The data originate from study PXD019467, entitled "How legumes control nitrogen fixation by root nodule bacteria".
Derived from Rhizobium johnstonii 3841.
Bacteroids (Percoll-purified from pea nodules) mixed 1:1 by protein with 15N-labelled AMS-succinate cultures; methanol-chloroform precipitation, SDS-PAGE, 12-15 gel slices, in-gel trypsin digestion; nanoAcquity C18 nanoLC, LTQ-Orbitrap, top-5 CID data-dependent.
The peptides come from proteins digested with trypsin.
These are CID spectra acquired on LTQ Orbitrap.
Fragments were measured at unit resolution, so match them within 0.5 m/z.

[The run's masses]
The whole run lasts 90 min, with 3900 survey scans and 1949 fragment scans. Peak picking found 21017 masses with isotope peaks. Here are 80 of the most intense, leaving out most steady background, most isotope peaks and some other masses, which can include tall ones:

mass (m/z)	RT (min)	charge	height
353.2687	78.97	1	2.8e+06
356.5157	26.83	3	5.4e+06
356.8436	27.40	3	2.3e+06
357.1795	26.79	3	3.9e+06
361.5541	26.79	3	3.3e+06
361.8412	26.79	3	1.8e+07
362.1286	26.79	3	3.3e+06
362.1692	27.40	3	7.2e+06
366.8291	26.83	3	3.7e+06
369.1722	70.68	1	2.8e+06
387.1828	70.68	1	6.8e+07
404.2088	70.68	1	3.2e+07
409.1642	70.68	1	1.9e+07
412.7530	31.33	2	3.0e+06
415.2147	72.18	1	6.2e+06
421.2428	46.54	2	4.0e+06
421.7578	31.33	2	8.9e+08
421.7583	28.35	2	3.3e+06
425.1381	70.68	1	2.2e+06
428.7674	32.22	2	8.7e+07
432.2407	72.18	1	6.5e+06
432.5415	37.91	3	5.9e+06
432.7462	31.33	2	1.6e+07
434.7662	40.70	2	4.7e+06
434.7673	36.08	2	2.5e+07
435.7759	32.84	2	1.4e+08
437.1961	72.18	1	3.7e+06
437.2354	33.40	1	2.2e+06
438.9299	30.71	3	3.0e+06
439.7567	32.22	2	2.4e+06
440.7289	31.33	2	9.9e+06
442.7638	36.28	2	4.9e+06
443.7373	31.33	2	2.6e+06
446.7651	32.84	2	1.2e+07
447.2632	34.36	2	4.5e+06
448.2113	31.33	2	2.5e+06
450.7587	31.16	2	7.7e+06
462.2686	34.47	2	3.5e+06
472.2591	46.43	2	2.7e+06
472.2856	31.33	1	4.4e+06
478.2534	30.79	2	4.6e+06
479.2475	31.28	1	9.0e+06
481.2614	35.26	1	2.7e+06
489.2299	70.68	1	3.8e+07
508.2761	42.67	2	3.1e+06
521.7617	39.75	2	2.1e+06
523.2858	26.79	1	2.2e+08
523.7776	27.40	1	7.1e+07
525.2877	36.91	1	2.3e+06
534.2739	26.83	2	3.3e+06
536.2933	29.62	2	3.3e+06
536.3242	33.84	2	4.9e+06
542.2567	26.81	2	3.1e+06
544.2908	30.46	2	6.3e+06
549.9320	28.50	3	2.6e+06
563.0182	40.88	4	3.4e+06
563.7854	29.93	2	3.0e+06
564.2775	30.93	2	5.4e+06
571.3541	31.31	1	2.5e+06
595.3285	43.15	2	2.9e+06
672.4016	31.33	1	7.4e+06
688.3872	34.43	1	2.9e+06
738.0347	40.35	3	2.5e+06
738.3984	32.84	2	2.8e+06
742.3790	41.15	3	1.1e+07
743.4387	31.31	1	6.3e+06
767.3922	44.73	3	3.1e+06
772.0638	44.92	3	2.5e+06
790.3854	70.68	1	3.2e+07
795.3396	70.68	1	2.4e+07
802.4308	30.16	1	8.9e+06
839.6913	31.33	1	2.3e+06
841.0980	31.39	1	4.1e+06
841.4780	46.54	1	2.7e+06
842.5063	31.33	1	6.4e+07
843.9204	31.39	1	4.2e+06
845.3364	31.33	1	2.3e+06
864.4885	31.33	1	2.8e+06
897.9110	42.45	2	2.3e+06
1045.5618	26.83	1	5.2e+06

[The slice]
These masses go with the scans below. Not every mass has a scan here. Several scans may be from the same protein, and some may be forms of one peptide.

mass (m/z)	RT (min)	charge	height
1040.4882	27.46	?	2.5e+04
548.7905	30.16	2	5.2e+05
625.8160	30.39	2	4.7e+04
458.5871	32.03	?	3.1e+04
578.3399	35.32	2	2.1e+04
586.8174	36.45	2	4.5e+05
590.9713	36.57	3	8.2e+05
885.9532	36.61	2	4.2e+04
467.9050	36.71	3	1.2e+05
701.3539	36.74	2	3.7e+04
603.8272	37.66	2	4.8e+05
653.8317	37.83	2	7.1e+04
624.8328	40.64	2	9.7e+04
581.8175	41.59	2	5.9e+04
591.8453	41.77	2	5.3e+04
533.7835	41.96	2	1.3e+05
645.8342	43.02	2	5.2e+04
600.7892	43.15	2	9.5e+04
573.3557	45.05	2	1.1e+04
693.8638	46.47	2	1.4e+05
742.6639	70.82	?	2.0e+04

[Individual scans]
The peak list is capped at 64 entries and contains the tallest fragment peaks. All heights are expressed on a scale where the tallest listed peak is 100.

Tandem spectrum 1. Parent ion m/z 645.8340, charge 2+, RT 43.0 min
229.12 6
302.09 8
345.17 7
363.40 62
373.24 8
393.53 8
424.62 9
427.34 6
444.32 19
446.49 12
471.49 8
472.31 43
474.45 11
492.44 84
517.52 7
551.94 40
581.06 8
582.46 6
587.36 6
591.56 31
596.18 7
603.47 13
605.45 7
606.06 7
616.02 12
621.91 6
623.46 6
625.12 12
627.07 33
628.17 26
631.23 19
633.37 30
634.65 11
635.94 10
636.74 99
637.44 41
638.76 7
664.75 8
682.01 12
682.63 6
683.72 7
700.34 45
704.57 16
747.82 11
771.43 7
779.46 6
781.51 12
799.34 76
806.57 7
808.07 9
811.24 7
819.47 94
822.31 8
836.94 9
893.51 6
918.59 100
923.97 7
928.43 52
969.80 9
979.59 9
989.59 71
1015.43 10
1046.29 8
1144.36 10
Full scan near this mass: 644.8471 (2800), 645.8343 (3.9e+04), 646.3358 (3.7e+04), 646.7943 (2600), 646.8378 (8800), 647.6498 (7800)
Assignment: GMLAVDLVESEK (confident, 99%)
Source protein: Small heat shock protein (hspF, Q1MI33)
Ions assigned:
302.09  b(3)
363.40  y(3)
373.24  b(4)
444.32  a(5)
472.31  b(5)
492.44  y(4)
551.94  y(10)++
587.36  b(6)
591.56  y(5)
636.74  p-H2O++
700.34  b(7)
704.57  y(6)
771.43  a(8)
781.51  b(8)-H2O
799.34  b(8)
819.47  y(7)
918.59  y(8)
928.43  b(9)
989.59  y(9)
1015.43  b(10)

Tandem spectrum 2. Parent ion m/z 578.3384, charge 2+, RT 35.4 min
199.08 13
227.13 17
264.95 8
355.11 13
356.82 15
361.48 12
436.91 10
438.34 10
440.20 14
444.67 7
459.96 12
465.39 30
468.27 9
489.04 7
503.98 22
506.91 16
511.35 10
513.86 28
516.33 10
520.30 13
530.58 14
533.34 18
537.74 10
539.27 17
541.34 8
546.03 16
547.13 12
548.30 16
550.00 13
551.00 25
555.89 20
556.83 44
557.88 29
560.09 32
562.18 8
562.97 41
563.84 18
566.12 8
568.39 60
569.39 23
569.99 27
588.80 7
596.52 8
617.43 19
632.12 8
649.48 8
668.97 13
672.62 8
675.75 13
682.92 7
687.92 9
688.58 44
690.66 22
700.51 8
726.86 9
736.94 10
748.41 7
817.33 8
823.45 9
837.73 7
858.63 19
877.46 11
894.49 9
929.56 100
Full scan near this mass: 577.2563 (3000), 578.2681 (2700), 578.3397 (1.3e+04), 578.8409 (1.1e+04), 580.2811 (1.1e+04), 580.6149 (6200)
Assignment: LIAGIANAAVDK (fairly confident, 95%)
Source protein: Phage-related protein (RL3579, Q1MDA9)
Ions assigned:
227.13  b(2)
355.11  b(4)
361.48  y(3)
465.39  y(10)++
468.27  b(5)
539.27  b(6)
617.43  y(6)
688.58  y(7)
858.63  y(9)
894.49  b(10)
929.56  y(10)

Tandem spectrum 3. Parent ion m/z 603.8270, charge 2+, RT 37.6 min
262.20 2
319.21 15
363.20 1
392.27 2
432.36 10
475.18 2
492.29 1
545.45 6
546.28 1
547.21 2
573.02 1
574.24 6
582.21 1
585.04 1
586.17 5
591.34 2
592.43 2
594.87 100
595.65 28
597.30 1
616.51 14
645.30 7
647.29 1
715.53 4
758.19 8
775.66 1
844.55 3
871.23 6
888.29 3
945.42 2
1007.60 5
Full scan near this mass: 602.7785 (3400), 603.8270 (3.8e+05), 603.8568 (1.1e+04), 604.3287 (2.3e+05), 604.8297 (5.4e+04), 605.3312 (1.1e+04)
Assignment: QAYEVALIGSR (confident, 99%)
Source protein: Phasin family protein (pRL100120, Q1M830)
Ions assigned:
262.20  y(2)
319.21  y(3)
363.20  b(3)
432.36  y(4)
475.18  b(4)-NH3
492.29  b(4)
545.45  y(5)
546.28  y(5) isotope
574.24  b(5)-NH3
591.34  b(5)
594.87  p-H2O++
616.51  y(6)
645.30  b(6)-NH3
715.53  y(7)
844.55  y(8)
945.42  b(9)
1007.60  y(9)

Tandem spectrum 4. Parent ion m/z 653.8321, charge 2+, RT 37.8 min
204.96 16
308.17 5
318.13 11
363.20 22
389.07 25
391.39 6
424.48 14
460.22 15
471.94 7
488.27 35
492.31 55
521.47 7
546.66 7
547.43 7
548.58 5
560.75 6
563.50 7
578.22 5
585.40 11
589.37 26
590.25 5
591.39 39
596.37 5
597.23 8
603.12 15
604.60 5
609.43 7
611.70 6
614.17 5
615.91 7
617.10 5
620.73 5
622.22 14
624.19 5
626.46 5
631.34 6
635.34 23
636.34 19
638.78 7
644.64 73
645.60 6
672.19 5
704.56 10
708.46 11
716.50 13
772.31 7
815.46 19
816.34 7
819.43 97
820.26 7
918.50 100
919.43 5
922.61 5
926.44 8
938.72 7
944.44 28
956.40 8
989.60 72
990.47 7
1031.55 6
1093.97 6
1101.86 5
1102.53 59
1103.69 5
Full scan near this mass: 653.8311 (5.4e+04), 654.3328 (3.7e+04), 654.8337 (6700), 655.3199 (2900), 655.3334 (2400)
Relative to scan 1, this peptide measures about 16.00 Da heavier. The peaks in common include that scan's y(3), y(4), y(5), y(6), y(7), y(8) and y(9). Moved by the same mass: scan 1's b(3) to 318.13, b(4) to 389.07, b(5) to 488.27, b(6) to 603.12, b(7) to 716.50.
Assignment: GM[Oxidation]LAVDLVESEK (confident, 99%)
Source protein: Small heat shock protein (hspF, Q1MI33)
Ions assigned:
204.96  b(2)
318.13  b(3)
363.20  y(3)
389.07  b(4)
460.22  a(5) or y(8)++
488.27  b(5)
492.31  y(4)
585.40  b(6)-H2O
591.39  y(5)
603.12  b(6)
644.64  p-H2O++
704.56  y(6)
716.50  b(7)
815.46  b(8)
816.34  b(8) isotope
819.43  y(7)
820.26  y(7) isotope
918.50  y(8)
919.43  y(8) isotope
926.44  b(9)-H2O
944.44  b(9)
989.60  y(9)
990.47  y(9) isotope
1031.55  b(10)
1102.53  y(10)
1103.69  y(10) isotope

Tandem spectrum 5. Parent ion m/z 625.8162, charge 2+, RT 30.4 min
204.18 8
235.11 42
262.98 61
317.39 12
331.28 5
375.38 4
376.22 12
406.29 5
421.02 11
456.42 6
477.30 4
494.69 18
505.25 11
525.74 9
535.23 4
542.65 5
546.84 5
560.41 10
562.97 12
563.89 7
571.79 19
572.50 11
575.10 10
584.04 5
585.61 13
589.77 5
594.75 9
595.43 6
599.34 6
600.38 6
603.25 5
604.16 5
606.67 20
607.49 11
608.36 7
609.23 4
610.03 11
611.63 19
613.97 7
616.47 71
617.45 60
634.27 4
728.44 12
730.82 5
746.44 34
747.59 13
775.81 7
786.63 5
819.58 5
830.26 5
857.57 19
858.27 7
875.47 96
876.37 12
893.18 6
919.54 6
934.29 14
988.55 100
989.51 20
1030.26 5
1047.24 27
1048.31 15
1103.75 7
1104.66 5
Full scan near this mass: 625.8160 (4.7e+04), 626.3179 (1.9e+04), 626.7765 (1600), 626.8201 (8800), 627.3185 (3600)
Assignment: VYIEEGQDIGK (confident, 99%)
Source protein: Transcription regulator AsnC/Lrp ligand binding domain-containing protein (RL4589, Q1MAG6)
Ions assigned:
204.18  y(2)
235.11  a(2)
262.98  b(2)
317.39  y(3)
376.22  b(3)
477.30  a(4)
494.69  y(9)++
505.25  b(4)
560.41  y(5)
599.34  y(6)-H2O
600.38  y(6)-NH3
634.27  b(5)
728.44  y(7)-H2O
746.44  y(7)
747.59  y(7) isotope
819.58  b(7)
875.47  y(8)
876.37  y(8) isotope
934.29  b(8)
988.55  y(9)
989.51  y(9) isotope

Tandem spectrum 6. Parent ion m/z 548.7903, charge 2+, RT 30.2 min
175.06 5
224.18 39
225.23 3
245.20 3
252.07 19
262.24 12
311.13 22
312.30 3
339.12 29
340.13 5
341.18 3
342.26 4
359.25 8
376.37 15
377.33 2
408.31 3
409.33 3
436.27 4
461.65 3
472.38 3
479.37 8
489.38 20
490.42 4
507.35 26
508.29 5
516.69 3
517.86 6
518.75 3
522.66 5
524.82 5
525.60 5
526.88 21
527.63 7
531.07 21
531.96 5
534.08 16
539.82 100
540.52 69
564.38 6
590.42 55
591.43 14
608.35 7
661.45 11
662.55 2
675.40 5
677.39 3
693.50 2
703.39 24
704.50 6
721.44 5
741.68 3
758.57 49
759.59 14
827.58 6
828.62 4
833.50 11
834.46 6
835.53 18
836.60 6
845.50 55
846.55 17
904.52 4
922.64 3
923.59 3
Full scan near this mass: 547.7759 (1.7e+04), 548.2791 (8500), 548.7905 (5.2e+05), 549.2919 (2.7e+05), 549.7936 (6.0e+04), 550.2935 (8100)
Assignment: not identified

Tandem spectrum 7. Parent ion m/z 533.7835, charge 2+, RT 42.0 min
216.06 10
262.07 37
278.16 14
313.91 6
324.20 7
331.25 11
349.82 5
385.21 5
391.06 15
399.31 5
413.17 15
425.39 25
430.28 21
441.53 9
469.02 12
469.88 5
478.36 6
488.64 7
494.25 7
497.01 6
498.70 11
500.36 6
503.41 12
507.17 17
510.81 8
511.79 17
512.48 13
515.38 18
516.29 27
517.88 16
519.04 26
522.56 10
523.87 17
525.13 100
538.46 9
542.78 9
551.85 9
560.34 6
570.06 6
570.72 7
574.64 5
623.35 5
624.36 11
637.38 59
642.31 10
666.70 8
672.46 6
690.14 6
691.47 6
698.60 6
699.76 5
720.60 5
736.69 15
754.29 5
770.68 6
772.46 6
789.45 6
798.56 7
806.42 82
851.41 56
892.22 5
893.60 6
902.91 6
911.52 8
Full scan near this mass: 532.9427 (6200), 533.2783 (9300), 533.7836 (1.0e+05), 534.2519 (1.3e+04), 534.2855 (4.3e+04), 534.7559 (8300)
Assignment: TNDVVLFMK (confident, 99%)
Source protein: Glutaredoxin (RL2615, Q1MG20)
Ions assigned:
216.06  b(2)
278.16  y(2)
331.25  b(3)
413.17  b(4)-NH3
425.39  y(3)
430.28  b(4)
525.13  p-H2O++
538.46  y(4)
624.36  b(6)-H2O
637.38  y(5)
642.31  b(6)
736.69  y(6)
772.46  b(7)-NH3
789.45  b(7)
851.41  y(7)

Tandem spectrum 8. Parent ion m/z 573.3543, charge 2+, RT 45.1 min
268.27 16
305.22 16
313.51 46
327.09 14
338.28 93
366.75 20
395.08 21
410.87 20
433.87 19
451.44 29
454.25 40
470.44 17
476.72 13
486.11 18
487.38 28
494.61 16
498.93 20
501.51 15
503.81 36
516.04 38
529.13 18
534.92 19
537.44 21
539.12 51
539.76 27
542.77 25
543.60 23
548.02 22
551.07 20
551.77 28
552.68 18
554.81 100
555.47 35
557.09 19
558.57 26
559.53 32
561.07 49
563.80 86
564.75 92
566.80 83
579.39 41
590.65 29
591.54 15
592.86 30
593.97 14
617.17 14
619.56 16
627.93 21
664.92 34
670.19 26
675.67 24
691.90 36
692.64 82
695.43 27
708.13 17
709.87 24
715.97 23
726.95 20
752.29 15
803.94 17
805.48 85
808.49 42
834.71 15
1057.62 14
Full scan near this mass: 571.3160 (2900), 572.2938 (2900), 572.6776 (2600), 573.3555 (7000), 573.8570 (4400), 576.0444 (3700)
Assignment: IGAVIIQLYR (leaning, 70%); or other (doubtful, 30%)
Source protein: Uncharacterized protein (RL1653, Q1MIR2), if the peptide is right
Ions assigned:
338.28  y(2)
451.44  y(3)
454.25  b(5)
564.75  p-H2O++
579.39  y(4)
692.64  y(5)
695.43  b(7)
805.48  y(6)
808.49  b(8)

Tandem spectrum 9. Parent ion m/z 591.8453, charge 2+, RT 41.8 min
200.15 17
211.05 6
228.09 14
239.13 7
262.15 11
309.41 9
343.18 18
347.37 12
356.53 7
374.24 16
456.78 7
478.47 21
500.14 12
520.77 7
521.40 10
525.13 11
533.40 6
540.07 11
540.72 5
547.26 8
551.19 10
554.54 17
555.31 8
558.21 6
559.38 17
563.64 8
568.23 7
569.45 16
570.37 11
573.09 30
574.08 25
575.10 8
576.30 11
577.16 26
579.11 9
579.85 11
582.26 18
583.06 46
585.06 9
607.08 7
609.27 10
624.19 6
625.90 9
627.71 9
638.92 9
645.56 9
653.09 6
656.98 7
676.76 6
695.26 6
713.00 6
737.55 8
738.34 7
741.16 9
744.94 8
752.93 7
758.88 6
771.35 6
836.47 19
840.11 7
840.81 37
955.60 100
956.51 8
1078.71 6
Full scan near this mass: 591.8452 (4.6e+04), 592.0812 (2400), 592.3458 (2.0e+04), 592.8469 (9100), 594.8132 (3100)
Assignment: NIDPAILVTAR (fairly confident, 95%)
Source protein: DUF1993 domain-containing protein (RL4656, Q1MAA0)
Ions assigned:
200.15  a(2)
211.05  b(2)-NH3
228.09  b(2)
343.18  b(3)
478.47  y(9)++
559.38  y(5)
583.06  p-H2O++
737.55  b(7)
836.47  b(8)
955.60  y(9)
956.51  y(9) isotope

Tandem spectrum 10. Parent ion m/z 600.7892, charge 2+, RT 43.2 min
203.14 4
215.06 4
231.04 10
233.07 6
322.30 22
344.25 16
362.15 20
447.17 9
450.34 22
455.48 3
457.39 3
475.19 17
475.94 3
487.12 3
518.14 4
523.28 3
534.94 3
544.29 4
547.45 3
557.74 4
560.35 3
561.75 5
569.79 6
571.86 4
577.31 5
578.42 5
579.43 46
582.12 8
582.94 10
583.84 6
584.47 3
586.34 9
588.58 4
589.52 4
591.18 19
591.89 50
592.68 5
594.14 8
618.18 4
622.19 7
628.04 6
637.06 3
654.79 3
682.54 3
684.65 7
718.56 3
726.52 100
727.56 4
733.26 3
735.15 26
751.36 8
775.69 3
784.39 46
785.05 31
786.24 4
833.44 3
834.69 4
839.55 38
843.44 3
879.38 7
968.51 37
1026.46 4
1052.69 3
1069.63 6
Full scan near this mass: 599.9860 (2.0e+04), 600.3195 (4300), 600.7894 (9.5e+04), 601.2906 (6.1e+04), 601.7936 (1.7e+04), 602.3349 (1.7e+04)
Assignment: MTEIFEQFR (confident, 98%)
Source protein: Phasin family protein (pRL100120, Q1M830)
Ions assigned:
215.06  b(2)-H2O
233.07  b(2)
322.30  y(2)
344.25  b(3)-H2O
362.15  b(3)
447.17  a(4)
450.34  y(3)
475.19  b(4)
579.43  y(4)
591.89  p-H2O++
622.19  b(5)
726.52  y(5)
727.56  y(5) isotope
733.26  b(6)-H2O
751.36  b(6)
839.55  y(6)
879.38  b(7)
968.51  y(7)
1026.46  b(8)
1069.63  y(8)

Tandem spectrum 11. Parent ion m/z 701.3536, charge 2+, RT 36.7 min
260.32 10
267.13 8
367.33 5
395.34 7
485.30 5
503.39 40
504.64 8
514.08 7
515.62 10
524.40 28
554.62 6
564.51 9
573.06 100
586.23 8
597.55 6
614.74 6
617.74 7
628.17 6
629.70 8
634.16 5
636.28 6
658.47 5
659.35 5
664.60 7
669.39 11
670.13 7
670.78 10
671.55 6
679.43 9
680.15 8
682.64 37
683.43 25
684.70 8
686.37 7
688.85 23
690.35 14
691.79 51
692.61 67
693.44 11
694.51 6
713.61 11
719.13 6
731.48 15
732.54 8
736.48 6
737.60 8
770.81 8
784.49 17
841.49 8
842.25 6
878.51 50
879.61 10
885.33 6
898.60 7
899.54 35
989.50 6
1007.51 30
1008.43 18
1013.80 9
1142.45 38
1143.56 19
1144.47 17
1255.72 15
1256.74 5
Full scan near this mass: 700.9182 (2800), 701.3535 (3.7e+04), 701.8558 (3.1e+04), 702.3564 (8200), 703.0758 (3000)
Assignment: SGIHEFIDNEIK (confident, 99%)
Source protein: Glutaredoxin (RL2615, Q1MG20)
Ions assigned:
260.32  y(2)
367.33  a(4)
395.34  b(4)
485.30  y(4)-H2O
503.39  y(4)
524.40  b(5)
573.06  y(9)++
692.61  p-H2O++
731.48  y(6)
732.54  y(6) isotope
784.49  b(7)
878.51  y(7)
879.61  y(7) isotope
899.54  b(8)
989.50  y(8)-H2O
1007.51  y(8)
1008.43  y(8) isotope
1142.45  b(10)
1143.56  b(10) isotope
1255.72  b(11)
1256.74  b(11) isotope

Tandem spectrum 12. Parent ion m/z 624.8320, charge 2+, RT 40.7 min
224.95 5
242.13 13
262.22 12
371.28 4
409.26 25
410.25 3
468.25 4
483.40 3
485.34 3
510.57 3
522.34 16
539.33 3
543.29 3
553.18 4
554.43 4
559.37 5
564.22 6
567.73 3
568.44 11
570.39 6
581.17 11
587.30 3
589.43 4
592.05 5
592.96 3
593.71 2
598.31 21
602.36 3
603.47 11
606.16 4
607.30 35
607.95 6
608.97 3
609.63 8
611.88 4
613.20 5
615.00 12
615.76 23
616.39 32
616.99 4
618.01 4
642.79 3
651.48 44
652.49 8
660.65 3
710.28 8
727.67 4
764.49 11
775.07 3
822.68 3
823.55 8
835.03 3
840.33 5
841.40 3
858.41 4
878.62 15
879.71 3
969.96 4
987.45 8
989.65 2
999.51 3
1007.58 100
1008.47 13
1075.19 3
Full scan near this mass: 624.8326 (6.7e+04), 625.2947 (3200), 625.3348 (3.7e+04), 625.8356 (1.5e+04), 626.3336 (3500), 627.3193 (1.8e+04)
Assignment: LQENIELFSR (confident, 99%)
Source protein: Uncharacterized protein (pRL90032, Q1M8K4)
Ions assigned:
242.13  b(2)
262.22  y(2)
371.28  b(3)
409.26  y(3)
410.25  y(3) isotope
468.25  b(4)-NH3
485.34  b(4)
522.34  y(4)
568.44  y(9)++
570.39  a(5)
598.31  b(5)
615.76  p-H2O++
651.48  y(5)
652.49  y(5) isotope
764.49  y(6)
823.55  b(7)-NH3
878.62  y(7)
879.71  y(7) isotope
989.65  y(8)-H2O
1007.58  y(8)
1008.47  y(8) isotope

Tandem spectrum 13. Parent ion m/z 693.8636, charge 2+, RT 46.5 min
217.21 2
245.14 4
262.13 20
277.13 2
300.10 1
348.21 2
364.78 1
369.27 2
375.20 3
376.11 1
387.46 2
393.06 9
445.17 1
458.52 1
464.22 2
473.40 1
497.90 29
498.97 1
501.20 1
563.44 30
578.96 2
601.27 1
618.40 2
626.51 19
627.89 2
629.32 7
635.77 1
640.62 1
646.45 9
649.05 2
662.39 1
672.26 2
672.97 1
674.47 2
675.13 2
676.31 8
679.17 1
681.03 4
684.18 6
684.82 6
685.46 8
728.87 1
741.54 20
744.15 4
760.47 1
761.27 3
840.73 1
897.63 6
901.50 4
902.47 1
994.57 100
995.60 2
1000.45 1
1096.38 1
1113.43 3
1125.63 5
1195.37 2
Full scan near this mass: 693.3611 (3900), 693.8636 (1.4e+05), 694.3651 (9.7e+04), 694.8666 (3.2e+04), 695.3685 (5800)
Assignment: FNMPGVDPAALVR (confident, 98%)
Source protein: Phasin family protein (pRL100120, Q1M830)
Ions assigned:
245.14  b(2)-NH3
262.13  b(2)
369.27  y(3)-H2O
375.20  b(3)-H2O
387.46  y(3)
393.06  b(3)
497.90  y(10)++
563.44  y(11)++
626.51  y(6)
629.32  b(6)-NH3
646.45  b(6)
684.82  p-H2O++
741.54  y(7)
744.15  b(7)-NH3
761.27  b(7)
897.63  y(9)
901.50  a(9)
994.57  y(10)
995.60  y(10) isotope
1113.43  b(11)
1125.63  y(11)

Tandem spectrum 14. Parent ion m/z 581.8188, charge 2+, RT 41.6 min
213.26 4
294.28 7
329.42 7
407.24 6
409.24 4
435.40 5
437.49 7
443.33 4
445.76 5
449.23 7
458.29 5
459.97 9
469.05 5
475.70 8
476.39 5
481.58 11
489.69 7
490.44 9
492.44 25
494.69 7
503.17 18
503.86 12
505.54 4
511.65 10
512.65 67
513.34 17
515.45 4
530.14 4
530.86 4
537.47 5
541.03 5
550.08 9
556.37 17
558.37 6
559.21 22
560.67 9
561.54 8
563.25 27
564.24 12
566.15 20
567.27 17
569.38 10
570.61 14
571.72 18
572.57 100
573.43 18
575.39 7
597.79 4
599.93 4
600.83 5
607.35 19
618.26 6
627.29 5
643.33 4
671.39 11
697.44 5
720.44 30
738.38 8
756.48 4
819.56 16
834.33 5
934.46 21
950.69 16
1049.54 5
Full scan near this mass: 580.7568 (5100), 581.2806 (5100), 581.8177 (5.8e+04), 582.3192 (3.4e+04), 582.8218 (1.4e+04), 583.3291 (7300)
Assignment: VIMVIDYPGR (confident, 98%)
Source protein: Ferredoxin III (fdxB1, Q1M7Z7)
Ions assigned:
213.26  b(2)
443.33  b(4)
492.44  y(4)
556.37  b(5)
572.57  p-H2O++
607.35  y(5)
671.39  b(6)
720.44  y(6)
819.56  y(7)
950.69  y(8)

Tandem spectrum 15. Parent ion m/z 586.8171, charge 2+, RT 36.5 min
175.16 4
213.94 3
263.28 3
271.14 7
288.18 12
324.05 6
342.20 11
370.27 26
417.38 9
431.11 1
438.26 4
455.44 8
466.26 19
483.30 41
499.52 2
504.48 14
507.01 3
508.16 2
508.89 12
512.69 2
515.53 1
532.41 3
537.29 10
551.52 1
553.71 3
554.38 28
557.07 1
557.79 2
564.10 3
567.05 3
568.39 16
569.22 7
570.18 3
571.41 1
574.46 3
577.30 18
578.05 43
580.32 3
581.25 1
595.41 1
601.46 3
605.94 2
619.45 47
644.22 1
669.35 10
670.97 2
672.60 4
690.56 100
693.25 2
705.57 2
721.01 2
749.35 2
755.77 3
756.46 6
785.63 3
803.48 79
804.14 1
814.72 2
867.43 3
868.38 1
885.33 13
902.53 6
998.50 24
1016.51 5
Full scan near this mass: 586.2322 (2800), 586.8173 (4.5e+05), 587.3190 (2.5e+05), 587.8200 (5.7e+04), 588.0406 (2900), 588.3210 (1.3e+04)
Assignment: GVNVLADSEIR (confident, 99%)
Source protein: Glutaredoxin (RL2615, Q1MG20)
Ions assigned:
175.16  y(1)
271.14  b(3)
288.18  y(2)
342.20  a(4)
370.27  b(4)
417.38  y(3)
455.44  a(5)
466.26  b(5)-NH3
483.30  b(5)
504.48  y(4)
508.89  y(9)++
537.29  b(6)-NH3
554.38  b(6)
578.05  p-H2O++
601.46  y(5)-H2O
619.45  y(5)
669.35  b(7)
690.56  y(6)
756.46  b(8)
803.48  y(7)
867.43  b(9)-H2O
885.33  b(9)
902.53  y(8)
998.50  b(10)
1016.51  y(9)

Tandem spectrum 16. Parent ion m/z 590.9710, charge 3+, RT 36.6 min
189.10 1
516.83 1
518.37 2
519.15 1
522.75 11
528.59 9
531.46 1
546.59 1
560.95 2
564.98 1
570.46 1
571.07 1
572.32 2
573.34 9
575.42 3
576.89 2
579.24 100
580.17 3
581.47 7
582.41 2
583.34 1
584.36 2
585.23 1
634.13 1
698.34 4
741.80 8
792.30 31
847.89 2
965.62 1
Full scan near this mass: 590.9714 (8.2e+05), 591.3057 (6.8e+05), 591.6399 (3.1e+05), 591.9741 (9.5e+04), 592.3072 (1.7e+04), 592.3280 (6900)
Assignment: STTSQNTLAALVDHGQK (fairly confident, 90%)
Source protein: Nitrogenase iron protein (nifH, Q1M7Z2)
Ions assigned:
522.75  y(15)-NH3+++ or y(15)-H2O+++
528.59  y(15)+++
698.34  y(13)++
741.80  y(14)++
792.30  y(15)++

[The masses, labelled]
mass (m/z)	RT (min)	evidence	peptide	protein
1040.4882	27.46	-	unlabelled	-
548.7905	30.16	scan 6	unlabelled	-
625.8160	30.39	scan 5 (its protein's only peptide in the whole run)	VYIEEGQDIGK	Transcription regulator AsnC/Lrp ligand binding domain-containing protein (Q1MAG6) (rests on one peptide)
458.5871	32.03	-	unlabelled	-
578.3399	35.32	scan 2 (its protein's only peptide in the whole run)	LIAGIANAAVDK	Phage-related protein (Q1MDA9) (rests on one peptide)
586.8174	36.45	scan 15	GVNVLADSEIR	Glutaredoxin (Q1MG20)
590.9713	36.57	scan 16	STTSQNTLAALVDHGQK	nifH
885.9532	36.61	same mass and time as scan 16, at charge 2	STTSQNTLAALVDHGQK	nifH
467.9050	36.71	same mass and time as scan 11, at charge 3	SGIHEFIDNEIK	Glutaredoxin (Q1MG20)
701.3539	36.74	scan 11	SGIHEFIDNEIK	Glutaredoxin (Q1MG20)
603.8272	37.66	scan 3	QAYEVALIGSR	Phasin family protein (Q1M830)
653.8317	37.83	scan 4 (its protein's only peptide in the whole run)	GM[Oxidation]LAVDLVESEK	hspF (rests on one peptide)
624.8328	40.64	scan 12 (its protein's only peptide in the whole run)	LQENIELFSR	Uncharacterized protein (Q1M8K4) (rests on one peptide)
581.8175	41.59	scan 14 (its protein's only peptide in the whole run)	VIMVIDYPGR	fdxB1 (rests on one peptide)
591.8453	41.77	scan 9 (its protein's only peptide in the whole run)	NIDPAILVTAR	DUF1993 domain-containing protein (Q1MAA0) (rests on one peptide)
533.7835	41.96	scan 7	TNDVVLFMK	Glutaredoxin (Q1MG20)
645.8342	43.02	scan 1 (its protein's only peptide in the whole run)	GMLAVDLVESEK	hspF (rests on one peptide)
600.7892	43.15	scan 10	MTEIFEQFR	Phasin family protein (Q1M830)
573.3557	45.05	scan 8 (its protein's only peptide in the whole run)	IGAVIIQLYR (uncertain)	Uncharacterized protein (Q1MIR2), if the peptide is right (rests on one peptide)
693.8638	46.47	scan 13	FNMPGVDPAALVR	Phasin family protein (Q1M830)
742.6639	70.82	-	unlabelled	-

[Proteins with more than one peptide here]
- Scans 3, 10 and 13: 3 peptides of Phasin family protein (pRL100120, Q1M830). These scans cover residues 23-35, 93-103 and 124-132 of its 141 residues.
- Scans 7, 11 and 15: 3 peptides of Glutaredoxin (RL2615, Q1MG20). These scans cover residues 2-22 and 49-59 of its 111 residues.